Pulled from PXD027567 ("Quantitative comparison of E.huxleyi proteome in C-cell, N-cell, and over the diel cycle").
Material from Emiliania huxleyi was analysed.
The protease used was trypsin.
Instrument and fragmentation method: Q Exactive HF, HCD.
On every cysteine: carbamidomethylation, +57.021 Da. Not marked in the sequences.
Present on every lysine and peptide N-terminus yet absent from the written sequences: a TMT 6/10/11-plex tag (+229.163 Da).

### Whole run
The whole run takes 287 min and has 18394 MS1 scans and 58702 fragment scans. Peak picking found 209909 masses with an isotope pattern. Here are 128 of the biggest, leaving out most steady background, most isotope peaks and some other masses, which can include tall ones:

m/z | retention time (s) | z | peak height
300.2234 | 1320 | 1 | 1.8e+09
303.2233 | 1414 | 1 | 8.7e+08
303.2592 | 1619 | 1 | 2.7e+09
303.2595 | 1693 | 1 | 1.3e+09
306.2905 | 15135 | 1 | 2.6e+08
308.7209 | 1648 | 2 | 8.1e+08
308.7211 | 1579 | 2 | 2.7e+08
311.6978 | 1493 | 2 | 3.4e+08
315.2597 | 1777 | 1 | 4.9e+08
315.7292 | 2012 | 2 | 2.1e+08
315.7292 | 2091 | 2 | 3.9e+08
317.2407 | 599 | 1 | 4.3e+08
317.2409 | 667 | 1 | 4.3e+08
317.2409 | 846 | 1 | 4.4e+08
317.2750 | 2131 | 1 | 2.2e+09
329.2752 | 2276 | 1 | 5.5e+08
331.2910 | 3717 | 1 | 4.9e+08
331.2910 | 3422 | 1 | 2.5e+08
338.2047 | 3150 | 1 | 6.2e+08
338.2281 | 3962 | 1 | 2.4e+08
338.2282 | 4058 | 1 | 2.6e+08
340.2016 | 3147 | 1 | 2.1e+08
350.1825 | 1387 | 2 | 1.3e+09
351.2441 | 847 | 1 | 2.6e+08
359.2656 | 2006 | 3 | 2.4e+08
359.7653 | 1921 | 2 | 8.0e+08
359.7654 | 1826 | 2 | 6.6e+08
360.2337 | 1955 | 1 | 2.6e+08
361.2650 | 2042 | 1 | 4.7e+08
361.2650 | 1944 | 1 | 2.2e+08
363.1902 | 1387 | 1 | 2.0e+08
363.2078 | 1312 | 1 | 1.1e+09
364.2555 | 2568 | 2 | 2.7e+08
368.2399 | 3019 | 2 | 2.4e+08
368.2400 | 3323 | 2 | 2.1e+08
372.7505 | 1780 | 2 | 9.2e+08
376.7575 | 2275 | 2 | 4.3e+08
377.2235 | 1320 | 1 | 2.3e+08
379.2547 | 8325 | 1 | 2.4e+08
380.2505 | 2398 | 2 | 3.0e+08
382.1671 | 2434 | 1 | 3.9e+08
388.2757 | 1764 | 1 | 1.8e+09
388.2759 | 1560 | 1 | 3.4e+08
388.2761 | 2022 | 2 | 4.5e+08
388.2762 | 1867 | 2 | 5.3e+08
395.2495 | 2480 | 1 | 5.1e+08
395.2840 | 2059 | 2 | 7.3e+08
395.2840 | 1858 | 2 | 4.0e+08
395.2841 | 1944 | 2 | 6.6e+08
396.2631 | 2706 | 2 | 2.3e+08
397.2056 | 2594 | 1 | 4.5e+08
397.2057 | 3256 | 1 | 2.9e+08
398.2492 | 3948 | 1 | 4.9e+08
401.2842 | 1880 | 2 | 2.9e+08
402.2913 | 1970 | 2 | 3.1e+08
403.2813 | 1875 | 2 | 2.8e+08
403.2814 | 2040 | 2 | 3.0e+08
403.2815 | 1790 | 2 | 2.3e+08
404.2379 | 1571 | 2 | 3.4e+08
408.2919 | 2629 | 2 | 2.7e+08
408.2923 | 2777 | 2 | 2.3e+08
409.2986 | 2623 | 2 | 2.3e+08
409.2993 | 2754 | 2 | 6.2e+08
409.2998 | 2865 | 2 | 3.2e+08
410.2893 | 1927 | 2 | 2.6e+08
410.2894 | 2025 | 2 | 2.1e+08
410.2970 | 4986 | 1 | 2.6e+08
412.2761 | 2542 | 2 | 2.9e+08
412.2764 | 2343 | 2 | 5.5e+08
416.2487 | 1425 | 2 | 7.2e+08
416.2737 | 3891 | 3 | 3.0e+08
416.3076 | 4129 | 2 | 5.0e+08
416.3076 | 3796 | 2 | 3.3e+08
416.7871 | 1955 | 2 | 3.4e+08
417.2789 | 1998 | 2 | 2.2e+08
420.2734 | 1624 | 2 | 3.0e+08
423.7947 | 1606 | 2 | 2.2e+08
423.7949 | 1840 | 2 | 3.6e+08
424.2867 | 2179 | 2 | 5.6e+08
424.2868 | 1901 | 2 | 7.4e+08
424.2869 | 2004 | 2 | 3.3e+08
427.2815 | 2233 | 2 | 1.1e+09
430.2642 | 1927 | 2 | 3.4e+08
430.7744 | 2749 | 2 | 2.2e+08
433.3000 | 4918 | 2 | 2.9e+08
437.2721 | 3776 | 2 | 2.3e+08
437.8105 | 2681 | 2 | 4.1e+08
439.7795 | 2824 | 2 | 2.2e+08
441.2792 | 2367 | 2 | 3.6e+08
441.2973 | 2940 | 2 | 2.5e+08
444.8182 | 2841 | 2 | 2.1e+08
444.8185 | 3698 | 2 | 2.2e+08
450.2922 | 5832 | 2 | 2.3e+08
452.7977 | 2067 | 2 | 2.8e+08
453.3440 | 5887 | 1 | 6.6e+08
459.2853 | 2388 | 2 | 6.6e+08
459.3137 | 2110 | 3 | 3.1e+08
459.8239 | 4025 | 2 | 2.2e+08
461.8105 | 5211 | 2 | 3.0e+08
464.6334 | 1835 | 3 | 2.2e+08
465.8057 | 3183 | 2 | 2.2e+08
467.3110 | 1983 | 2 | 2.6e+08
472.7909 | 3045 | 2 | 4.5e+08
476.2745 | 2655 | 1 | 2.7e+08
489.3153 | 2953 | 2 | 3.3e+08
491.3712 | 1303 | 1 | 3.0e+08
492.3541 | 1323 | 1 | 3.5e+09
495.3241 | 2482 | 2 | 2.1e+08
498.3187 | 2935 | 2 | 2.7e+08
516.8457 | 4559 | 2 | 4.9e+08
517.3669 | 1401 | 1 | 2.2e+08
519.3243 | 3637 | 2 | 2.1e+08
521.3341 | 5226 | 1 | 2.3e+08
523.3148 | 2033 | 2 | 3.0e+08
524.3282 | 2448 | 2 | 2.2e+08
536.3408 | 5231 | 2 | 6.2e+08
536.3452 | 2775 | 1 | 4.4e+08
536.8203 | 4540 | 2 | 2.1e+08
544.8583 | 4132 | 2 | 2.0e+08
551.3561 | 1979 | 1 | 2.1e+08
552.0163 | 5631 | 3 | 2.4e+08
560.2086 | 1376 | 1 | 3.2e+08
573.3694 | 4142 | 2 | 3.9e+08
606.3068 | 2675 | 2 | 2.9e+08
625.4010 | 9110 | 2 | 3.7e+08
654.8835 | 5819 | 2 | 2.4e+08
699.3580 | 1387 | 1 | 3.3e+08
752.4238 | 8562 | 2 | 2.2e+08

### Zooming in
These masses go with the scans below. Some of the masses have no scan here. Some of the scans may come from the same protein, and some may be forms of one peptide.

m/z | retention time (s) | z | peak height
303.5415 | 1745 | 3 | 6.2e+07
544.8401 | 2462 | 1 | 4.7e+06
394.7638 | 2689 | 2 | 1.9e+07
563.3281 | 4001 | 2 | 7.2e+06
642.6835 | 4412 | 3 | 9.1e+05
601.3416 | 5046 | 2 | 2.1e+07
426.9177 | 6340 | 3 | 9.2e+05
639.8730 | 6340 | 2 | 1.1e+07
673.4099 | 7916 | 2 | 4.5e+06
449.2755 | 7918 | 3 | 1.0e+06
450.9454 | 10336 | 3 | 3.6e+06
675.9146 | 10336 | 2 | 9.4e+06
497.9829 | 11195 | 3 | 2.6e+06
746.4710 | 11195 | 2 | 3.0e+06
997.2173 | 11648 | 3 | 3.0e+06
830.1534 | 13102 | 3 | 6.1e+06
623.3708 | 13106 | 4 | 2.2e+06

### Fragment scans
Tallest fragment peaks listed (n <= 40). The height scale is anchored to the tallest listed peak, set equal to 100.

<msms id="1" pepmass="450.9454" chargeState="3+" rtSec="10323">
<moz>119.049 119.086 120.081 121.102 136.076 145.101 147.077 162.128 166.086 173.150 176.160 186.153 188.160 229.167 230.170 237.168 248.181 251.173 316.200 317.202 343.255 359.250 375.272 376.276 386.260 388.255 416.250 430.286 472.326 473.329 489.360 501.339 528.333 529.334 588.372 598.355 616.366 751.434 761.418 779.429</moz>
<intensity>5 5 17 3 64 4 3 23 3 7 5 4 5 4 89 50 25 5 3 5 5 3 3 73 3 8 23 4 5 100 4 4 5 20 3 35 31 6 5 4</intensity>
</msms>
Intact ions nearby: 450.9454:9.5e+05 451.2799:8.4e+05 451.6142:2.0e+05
Labelled peaks: 376.276 y1 +K | 473.329 y2 +P | 237.168 y2 2+ | 416.250 b1 +W | 529.334 b2 +L | 616.366 b3 +S | 779.429 b4 +Y | 359.250 y1-NH3 | 598.355 b3-H2O | 761.418 b4-H2O | 388.255 a1 | 501.339 a2 | 588.372 a3 | 751.434 a4 | 136.076 imm Y | 230.170 whole tag
Likeliest peptide: WLSYVPK - firm
From: Acetyl-CoA carboxylase (EHUX00137_LOCUS42096, A0A7S3X210)

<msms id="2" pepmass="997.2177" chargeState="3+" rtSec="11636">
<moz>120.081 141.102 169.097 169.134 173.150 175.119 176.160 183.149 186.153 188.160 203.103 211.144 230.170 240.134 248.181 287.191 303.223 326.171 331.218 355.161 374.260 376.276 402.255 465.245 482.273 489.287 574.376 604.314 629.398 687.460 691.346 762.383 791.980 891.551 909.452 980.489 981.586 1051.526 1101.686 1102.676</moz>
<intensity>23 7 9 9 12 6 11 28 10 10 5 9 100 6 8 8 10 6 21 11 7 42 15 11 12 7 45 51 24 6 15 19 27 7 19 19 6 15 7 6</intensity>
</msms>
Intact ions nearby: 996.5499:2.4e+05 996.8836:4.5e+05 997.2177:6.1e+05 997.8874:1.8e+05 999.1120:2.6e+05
Labelled peaks: 376.276 y1 +K | 574.376 y3 +PT | 687.460 y4 +L | 891.551 y6 +GF | 1101.686 y8 +PI | 629.398 y9 2+ +R | 791.980 y12 2+ +PID | 331.218 b1 +T | 402.255 b2 +A | 489.287 b3 +S | 604.314 b4 +D | 691.346 b5 +S | 762.383 b6 +A | 909.452 b7 +F | 980.489 b8 +A | 1051.526 b9 +A | 303.223 a1 | 374.260 a2 | 141.102 int(AP-CO) | 169.097 int(AP) | 183.149 int(PI-CO) | 211.144 int(PI) | 240.134 int(AAP) | 326.171 int(DPI) | 355.161 int(PAAD) | 482.273 int(PIDR) | 120.081 imm F | 230.170 whole tag
Likeliest peptide: TASDSAFAAPAADPIDRPIGFLPTK selected as M+2 - firm
From: Acetyl-CoA carboxylase (EHUX00137_LOCUS42096, A0A7S3X210)

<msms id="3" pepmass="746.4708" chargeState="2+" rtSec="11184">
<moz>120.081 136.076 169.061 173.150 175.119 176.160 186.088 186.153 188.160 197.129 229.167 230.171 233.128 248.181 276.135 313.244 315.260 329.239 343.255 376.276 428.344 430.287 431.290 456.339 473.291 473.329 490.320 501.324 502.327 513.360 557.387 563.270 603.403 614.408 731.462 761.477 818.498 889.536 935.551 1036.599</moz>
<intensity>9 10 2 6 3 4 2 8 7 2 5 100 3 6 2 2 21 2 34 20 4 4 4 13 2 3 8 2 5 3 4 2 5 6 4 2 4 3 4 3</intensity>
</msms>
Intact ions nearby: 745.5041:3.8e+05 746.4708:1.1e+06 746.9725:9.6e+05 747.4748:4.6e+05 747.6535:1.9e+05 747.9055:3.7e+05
Labelled peaks: 376.276 y1 +K | 490.320 y2 +N | 603.403 y3 +L | 731.462 y5 +GA | 935.551 y7 +GF | 1036.599 y8 +T | 343.255 b1 +L | 456.339 b2 +L | 557.387 b3 +T | 614.408 b4 +G | 761.477 b5 +F | 818.498 b6 +G | 889.536 b7 +A | 473.291 y2-NH3 | 315.260 a1 | 428.344 a2 | 276.135 int(FGA) | 120.081 imm F | 230.171 whole tag
Likeliest peptide: LLTGFGALNK - firm
From: Acetyl-CoA carboxylase (EHUX00137_LOCUS42096, A0A7S3X210)

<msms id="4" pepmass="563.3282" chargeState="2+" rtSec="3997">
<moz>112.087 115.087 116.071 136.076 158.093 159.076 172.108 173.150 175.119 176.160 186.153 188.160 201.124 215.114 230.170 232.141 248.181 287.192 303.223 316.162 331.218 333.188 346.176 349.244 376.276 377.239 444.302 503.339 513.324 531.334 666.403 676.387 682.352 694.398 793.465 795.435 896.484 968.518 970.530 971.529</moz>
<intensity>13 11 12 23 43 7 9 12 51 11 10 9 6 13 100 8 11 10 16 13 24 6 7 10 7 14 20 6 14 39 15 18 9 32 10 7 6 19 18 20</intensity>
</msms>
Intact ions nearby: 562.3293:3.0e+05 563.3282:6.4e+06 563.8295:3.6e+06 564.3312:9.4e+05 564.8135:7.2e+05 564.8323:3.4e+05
Labelled peaks: 175.119 y1 +R | 232.141 y2 +G | 333.188 y3 +T | 682.352 y6 +SYV | 795.435 y7 +L | 331.218 b1 +T | 444.302 b2 +L | 531.334 b3 +S | 694.398 b4 +Y | 793.465 b5 +V | 158.093 y1-NH3 | 215.114 y2-NH3 | 316.162 y3-NH3 | 513.324 b3-H2O | 676.387 b4-H2O | 303.223 a1 | 503.339 a3 | 666.403 a4 | 159.076 int(TG) | 201.124 int(LS) | 112.087 imm R-NH3 | 136.076 imm Y | 230.170 whole tag
Likeliest peptide: TLSYVTGR - firm
From: Acetyl-CoA carboxylase (EHUX00137_LOCUS42096, A0A7S3X210)

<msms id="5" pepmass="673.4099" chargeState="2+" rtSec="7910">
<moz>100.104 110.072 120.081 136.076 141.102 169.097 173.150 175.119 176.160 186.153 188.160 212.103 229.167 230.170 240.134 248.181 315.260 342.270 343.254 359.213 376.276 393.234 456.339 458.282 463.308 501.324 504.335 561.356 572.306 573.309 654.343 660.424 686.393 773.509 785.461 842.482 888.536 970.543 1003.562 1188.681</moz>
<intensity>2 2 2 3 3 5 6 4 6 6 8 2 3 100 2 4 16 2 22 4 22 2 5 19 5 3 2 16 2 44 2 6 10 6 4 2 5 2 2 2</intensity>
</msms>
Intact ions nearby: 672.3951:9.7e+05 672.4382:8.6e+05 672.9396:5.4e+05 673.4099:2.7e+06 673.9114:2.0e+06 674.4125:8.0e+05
Labelled peaks: 376.276 y1 +K | 504.335 y2 +Q | 561.356 y3 +G | 660.424 y4 +V | 773.509 y5 +I | 888.536 y6 +D | 1003.562 y7 +D | 343.254 b1 +L | 458.282 b2 +D | 573.309 b3 +D | 686.393 b4 +I | 785.461 b5 +V | 842.482 b6 +G | 970.543 b7 +Q | 315.260 a1 | 230.170 whole tag
Likeliest peptide: LDDIVGQK - firm
From: Acetyl-CoA carboxylase (EHUX00137_LOCUS42096, A0A7S3X210)

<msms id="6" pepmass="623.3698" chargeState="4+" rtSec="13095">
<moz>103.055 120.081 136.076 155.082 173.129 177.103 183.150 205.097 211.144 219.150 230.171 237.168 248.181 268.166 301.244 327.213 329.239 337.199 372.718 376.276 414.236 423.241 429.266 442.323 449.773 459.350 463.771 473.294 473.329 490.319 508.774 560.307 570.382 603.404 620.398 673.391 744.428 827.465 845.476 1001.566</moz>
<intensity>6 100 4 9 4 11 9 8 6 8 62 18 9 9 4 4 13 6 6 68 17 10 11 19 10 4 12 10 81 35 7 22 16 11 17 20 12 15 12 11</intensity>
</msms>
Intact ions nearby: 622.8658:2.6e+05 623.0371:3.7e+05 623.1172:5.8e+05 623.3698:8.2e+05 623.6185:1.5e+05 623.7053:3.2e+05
Labelled peaks: 376.276 y1 +K | 490.319 y2 +N | 603.404 y3 +L | 329.239 b1 +V | 442.323 b2 +I | 570.382 b3 +Q | 845.476 b5 +M[Oxidation]Q | 473.294 y2-NH3 | 827.465 b5-H2O | 301.244 a1 | 155.082 int(GP) | 177.103 int(GF-CO) | 183.150 int(PL-CO) | 205.097 int(GF) | 211.144 int(PL) | 268.166 int(GPL) | 120.081 imm F | 230.171 whole tag
Likeliest peptide: VIQM[Oxidation]QNGPLLLTGFGALNK selected as M+2 - good
From: Acetyl-CoA carboxylase (EHUX00137_LOCUS42096, A0A7S3X210)

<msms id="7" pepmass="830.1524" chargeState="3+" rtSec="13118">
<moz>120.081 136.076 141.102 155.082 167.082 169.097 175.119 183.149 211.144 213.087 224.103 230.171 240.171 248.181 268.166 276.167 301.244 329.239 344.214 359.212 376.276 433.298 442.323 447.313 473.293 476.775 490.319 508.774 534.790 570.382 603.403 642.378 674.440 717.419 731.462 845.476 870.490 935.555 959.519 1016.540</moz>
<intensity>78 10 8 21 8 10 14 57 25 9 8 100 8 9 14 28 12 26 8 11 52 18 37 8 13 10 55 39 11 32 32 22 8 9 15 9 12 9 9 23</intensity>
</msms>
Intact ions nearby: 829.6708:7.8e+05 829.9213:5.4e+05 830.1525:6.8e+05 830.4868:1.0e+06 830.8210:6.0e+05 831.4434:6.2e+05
Against scan 3, the neutral mass is about 996.51 Da heavier. Shared peaks include scan 3's y1, y2, y3, y5 and y7.
Labelled peaks: 376.276 y1 +K | 490.319 y2 +N | 603.403 y3 +L | 674.440 y4 +A | 731.462 y5 +G | 935.555 y7 +GF | 329.239 b1 +V | 442.323 b2 +I | 570.382 b3 +Q | 717.419 b4 +M[Oxidation] | 845.476 b5 +Q | 959.519 b6 +N | 1016.540 b7 +G | 473.293 y2-NH3 | 301.244 a1 | 155.082 int(GP) | 183.149 int(PL-CO) | 211.144 int(PL) | 268.166 int(GPL) | 120.081 imm F | 230.171 whole tag
Likeliest peptide: VIQM[Oxidation]QNGPLLLTGFGALNK - firm
From: Acetyl-CoA carboxylase (EHUX00137_LOCUS42096, A0A7S3X210)

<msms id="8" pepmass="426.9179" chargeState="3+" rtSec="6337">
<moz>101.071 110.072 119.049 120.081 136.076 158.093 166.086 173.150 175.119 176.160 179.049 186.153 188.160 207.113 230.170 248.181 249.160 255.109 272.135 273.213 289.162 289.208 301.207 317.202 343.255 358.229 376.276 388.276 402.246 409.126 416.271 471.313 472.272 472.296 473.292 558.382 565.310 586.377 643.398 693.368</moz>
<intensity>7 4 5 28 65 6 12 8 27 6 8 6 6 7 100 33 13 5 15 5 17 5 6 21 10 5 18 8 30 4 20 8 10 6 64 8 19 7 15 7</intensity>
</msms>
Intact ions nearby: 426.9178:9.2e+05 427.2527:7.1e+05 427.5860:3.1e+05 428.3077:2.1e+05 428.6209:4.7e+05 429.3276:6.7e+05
Labelled peaks: 175.119 y1 +R | 289.162 y2 +N | 402.246 y3 +I | 565.310 y4 +Y | 693.368 y6 +GA | 317.202 b1 +S | 416.271 b2 +V | 473.292 b3 +G | 586.377 b4 +I | 643.398 b5 +G | 158.093 y1-NH3 | 272.135 y2-NH3 | 289.208 a1 | 388.276 a2 | 558.382 a4 | 136.076 imm Y | 230.170 whole tag
Likeliest peptide: SVGIGAYINR - firm
From: Acetyl-CoA carboxylase (EHUX00137_LOCUS42096, A0A7S3X210)

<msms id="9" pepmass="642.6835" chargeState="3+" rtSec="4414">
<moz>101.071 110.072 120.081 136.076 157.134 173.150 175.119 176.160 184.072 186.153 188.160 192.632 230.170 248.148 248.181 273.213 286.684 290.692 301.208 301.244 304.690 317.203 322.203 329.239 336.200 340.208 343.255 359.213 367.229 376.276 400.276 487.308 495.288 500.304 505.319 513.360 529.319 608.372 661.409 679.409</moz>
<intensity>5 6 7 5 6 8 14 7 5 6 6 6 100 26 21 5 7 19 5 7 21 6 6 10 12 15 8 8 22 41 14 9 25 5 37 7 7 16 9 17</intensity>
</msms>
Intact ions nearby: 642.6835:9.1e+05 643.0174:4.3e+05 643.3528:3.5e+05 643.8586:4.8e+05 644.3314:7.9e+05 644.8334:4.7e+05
Labelled peaks: 376.276 y1 +K | 505.319 y2 +E | 661.409 y4 +GV | 367.229 b1 +H | 495.288 b2 +Q | 248.148 b2 2+ | 608.372 b3 +L | 304.690 b3 2+ | 679.409 b4 +A | 340.208 b4 2+ | 487.308 y2-H2O | 322.203 y4-H2O 2+ | 101.071 imm Q | 110.072 imm H | 230.170 whole tag
Likeliest peptide: HQLAIDDQDGVEK - firm
From: Acetyl-CoA carboxylase (EHUX00137_LOCUS42096, A0A7S3X210)

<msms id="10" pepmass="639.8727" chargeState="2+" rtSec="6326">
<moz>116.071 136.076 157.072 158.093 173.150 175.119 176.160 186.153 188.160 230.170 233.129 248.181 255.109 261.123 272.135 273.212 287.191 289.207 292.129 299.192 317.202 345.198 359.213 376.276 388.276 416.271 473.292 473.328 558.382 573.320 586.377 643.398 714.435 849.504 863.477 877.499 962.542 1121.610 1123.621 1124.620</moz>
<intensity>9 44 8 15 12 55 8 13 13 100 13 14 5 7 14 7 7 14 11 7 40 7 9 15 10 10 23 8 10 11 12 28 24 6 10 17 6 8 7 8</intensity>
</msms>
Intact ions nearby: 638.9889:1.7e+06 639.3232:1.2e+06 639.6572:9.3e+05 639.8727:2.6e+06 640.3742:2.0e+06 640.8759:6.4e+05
The same neutral mass as scan 8, in a different charge state and at about the same time. Recurring here: scan 8's b1, b2, b3, b4, b5 and y1.
Labelled peaks: 175.119 y1 +R | 863.477 y8 | 962.542 y9 +V | 317.202 b1 +S | 416.271 b2 +V | 473.292 b3 +G | 586.377 b4 +I | 643.398 b5 +G | 714.435 b6 +A | 877.499 b7 +Y | 158.093 y1-NH3 | 272.135 y2-NH3 | 289.207 a1 | 388.276 a2 | 558.382 a4 | 849.504 a7 | 292.129 int(GAY) | 136.076 imm Y | 230.170 whole tag
Likeliest peptide: SVGIGAYINR - firm
From: Acetyl-CoA carboxylase (EHUX00137_LOCUS42096, A0A7S3X210)

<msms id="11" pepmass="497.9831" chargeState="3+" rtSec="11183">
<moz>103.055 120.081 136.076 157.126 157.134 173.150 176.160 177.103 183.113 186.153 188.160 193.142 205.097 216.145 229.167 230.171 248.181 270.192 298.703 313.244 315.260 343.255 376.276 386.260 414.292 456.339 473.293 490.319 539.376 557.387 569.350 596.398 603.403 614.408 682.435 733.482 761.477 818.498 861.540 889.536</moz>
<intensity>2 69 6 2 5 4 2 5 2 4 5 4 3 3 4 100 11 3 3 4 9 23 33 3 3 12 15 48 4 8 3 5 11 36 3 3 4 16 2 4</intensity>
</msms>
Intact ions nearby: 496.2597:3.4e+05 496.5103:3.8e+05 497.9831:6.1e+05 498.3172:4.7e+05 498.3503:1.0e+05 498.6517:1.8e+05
The same neutral mass as scan 3, in a different charge state and at about the same time. The peaks in common include scan 3's b3, b4, b5, b6, b7, y1, y2 and y3.
Labelled peaks: 376.276 y1 +K | 490.319 y2 +N | 603.403 y3 +L | 343.255 b1 +L | 456.339 b2 +L | 557.387 b3 +T | 614.408 b4 +G | 761.477 b5 +F | 818.498 b6 +G | 889.536 b7 +A | 473.293 y2-NH3 | 539.376 b3-H2O | 596.398 b4-H2O | 315.260 a1 | 733.482 a5 | 861.540 a7 | 177.103 int(GF-CO) | 205.097 int(GF) | 120.081 imm F | 230.171 whole tag
Likeliest peptide: LLTGFGALNK - firm
From: Acetyl-CoA carboxylase (EHUX00137_LOCUS42096, A0A7S3X210)

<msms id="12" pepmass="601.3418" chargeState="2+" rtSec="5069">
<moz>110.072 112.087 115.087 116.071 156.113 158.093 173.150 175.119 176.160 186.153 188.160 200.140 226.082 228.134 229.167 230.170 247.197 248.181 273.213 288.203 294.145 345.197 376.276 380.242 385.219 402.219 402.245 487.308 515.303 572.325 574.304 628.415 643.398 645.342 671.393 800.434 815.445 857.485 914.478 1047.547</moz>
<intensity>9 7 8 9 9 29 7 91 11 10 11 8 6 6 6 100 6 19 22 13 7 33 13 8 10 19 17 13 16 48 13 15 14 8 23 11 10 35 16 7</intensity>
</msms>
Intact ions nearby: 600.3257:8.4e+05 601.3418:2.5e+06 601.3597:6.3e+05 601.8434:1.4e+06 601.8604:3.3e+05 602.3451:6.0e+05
Labelled peaks: 175.119 y1 +R | 288.203 y2 +L | 402.245 y3 +N | 857.485 y8 | 345.197 b1 +D | 402.219 b2 +G | 515.303 b3 +L | 572.325 b4 +G | 671.393 b5 +V | 800.434 b6 +E | 914.478 b7 +N | 158.093 y1-NH3 | 385.219 y3-NH3 | 487.308 a3 | 643.398 a5 | 200.140 int(NL-CO) | 228.134 int(NL) | 112.087 imm R-NH3 | 230.170 whole tag
Likeliest peptide: DGLGVENLR - firm
From: Acetyl-CoA carboxylase (EHUX00137_LOCUS42096, A0A7S3X210)

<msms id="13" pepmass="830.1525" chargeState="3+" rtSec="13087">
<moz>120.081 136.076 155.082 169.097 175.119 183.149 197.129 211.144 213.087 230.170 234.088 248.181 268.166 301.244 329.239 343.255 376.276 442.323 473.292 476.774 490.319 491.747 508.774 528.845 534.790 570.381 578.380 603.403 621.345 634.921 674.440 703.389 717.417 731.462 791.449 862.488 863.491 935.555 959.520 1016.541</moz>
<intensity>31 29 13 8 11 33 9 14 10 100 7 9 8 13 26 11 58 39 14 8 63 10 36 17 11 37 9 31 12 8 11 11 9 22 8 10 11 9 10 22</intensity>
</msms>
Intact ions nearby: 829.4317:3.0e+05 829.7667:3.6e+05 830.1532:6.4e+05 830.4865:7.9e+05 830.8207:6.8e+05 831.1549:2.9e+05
The same precursor as scan 7. Shared peaks include that scan's b6, b7, y1, y2, y3, y4, y5 and y7.
Labelled peaks: 376.276 y1 +K | 490.319 y2 +N | 603.403 y3 +L | 674.440 y4 +A | 731.462 y5 +G | 935.555 y7 +GF | 329.239 b1 +V | 442.323 b2 +I | 570.381 b3 +Q | 717.417 b4 +M[Oxidation] | 959.520 b6 +QN | 1016.541 b7 +G | 473.292 y2-NH3 | 301.244 a1 | 155.082 int(GP) | 183.149 int(PL-CO) | 211.144 int(PL) | 268.166 int(GPL) | 120.081 imm F | 230.170 whole tag
Likeliest peptide: VIQM[Oxidation]QNGPLLLTGFGALNK - firm
From: Acetyl-CoA carboxylase (EHUX00137_LOCUS42096, A0A7S3X210)

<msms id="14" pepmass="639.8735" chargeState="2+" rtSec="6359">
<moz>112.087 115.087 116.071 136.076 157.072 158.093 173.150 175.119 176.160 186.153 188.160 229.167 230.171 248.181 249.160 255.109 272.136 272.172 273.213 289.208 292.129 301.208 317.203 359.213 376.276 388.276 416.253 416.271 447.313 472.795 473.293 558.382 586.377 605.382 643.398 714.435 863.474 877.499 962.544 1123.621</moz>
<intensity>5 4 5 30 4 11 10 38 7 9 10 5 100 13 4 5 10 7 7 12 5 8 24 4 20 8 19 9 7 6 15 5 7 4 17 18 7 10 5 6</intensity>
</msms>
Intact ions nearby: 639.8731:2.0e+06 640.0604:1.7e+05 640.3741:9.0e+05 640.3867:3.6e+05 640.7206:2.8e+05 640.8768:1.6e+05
The same neutral mass as scan 8, at another charge and at about the same time. Recurring here: that scan's b1, b2, b3, b4, b5 and y1.
Labelled peaks: 175.119 y1 +R | 863.474 y8 | 962.544 y9 +V | 317.203 b1 +S | 416.271 b2 +V | 473.293 b3 +G | 586.377 b4 +I | 643.398 b5 +G | 714.435 b6 +A | 877.499 b7 +Y | 158.093 y1-NH3 | 272.136 y2-NH3 | 289.208 a1 | 388.276 a2 | 558.382 a4 | 292.129 int(GAY) | 112.087 imm R-NH3 | 136.076 imm Y | 230.171 whole tag
Likeliest peptide: SVGIGAYINR - firm
From: Acetyl-CoA carboxylase (EHUX00137_LOCUS42096, A0A7S3X210)

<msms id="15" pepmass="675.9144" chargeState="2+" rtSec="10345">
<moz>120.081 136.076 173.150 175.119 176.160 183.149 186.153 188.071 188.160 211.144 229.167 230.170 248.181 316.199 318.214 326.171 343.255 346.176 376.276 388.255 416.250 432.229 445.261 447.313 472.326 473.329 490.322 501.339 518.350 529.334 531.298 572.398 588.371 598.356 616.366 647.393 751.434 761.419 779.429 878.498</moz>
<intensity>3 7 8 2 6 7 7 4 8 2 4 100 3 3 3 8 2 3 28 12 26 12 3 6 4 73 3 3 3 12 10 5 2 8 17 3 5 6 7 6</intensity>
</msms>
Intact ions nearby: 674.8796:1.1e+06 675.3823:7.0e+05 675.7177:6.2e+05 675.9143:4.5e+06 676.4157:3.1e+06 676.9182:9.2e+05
Same neutral mass as scan 1, in a different charge state and at about the same time. Recurring here: that scan's b1, b2, b3, b4, y1 and y2.
Labelled peaks: 376.276 y1 +K | 473.329 y2 +P | 572.398 y3 +V | 416.250 b1 +W | 529.334 b2 +L | 616.366 b3 +S | 779.429 b4 +Y | 878.498 b5 +V | 598.356 b3-H2O | 761.419 b4-H2O | 388.255 a1 | 501.339 a2 | 588.371 a3 | 751.434 a4 | 136.076 imm Y | 230.170 whole tag
Likeliest peptide: WLSYVPK - firm
From: Acetyl-CoA carboxylase (EHUX00137_LOCUS42096, A0A7S3X210)

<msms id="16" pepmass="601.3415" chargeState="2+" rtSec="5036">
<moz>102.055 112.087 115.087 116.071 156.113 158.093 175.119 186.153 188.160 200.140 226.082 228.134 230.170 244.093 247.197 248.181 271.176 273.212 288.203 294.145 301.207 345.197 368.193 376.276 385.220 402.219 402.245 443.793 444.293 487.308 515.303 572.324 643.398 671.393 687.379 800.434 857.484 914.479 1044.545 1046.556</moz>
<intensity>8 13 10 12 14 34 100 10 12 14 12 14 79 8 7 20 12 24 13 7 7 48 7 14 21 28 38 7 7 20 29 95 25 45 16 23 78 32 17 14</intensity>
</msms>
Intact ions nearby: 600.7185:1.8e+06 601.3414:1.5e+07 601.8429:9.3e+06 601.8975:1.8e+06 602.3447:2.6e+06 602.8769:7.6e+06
Same precursor as scan 12. Recurring here: scan 12's b4, b5, b6, b7, y1, y2, y3 and y8.
Labelled peaks: 175.119 y1 +R | 288.203 y2 +L | 402.245 y3 +N | 687.379 y6 +GVE | 857.484 y8 +GL | 345.197 b1 +D | 402.219 b2 +G | 515.303 b3 +L | 572.324 b4 +G | 671.393 b5 +V | 800.434 b6 +E | 914.479 b7 +N | 158.093 y1-NH3 | 271.176 y2-NH3 | 385.220 y3-NH3 | 487.308 a3 | 643.398 a5 | 200.140 int(NL-CO) | 226.082 int(EN-H2O) | 228.134 int(NL) | 244.093 int(EN) | 102.055 imm E | 112.087 imm R-NH3 | 230.170 whole tag
Likeliest peptide: DGLGVENLR - firm
From: Acetyl-CoA carboxylase (EHUX00137_LOCUS42096, A0A7S3X210)

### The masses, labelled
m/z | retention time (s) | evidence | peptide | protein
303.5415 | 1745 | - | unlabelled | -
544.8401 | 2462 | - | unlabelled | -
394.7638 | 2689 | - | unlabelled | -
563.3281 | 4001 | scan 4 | TLSYVTGR | Acetyl-CoA carboxylase (A0A7S3X210)
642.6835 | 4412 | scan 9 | HQLAIDDQDGVEK | Acetyl-CoA carboxylase (A0A7S3X210)
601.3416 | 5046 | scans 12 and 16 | DGLGVENLR | Acetyl-CoA carboxylase (A0A7S3X210)
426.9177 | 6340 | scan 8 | SVGIGAYINR | Acetyl-CoA carboxylase (A0A7S3X210)
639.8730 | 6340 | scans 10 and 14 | SVGIGAYINR | Acetyl-CoA carboxylase (A0A7S3X210)
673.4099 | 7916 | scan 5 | LDDIVGQK | Acetyl-CoA carboxylase (A0A7S3X210)
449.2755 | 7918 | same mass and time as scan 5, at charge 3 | LDDIVGQK | Acetyl-CoA carboxylase (A0A7S3X210)
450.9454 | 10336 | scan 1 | WLSYVPK | Acetyl-CoA carboxylase (A0A7S3X210)
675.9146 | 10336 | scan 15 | WLSYVPK | Acetyl-CoA carboxylase (A0A7S3X210)
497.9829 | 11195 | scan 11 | LLTGFGALNK | Acetyl-CoA carboxylase (A0A7S3X210)
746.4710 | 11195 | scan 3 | LLTGFGALNK | Acetyl-CoA carboxylase (A0A7S3X210)
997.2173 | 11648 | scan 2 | TASDSAFAAPAADPIDRPIGFLPTK selected as M+2 | Acetyl-CoA carboxylase (A0A7S3X210)
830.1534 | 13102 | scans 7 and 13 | VIQM[Oxidation]QNGPLLLTGFGALNK | Acetyl-CoA carboxylase (A0A7S3X210)
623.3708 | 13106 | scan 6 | VIQM[Oxidation]QNGPLLLTGFGALNK selected as M+2 | Acetyl-CoA carboxylase (A0A7S3X210)

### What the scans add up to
- Scans 1, 2, 3, 4, 5, 6, 7, 8, 9, 10, 11, 12, 13, 14, 15 and 16: 9 peptides of Acetyl-CoA carboxylase (EHUX00137_LOCUS42096, A0A7S3X210). These scans cover residues 1679-1695, 1713-1730, 1735-1753, 1779-1791 and 1795-1826 of its 2008 residues.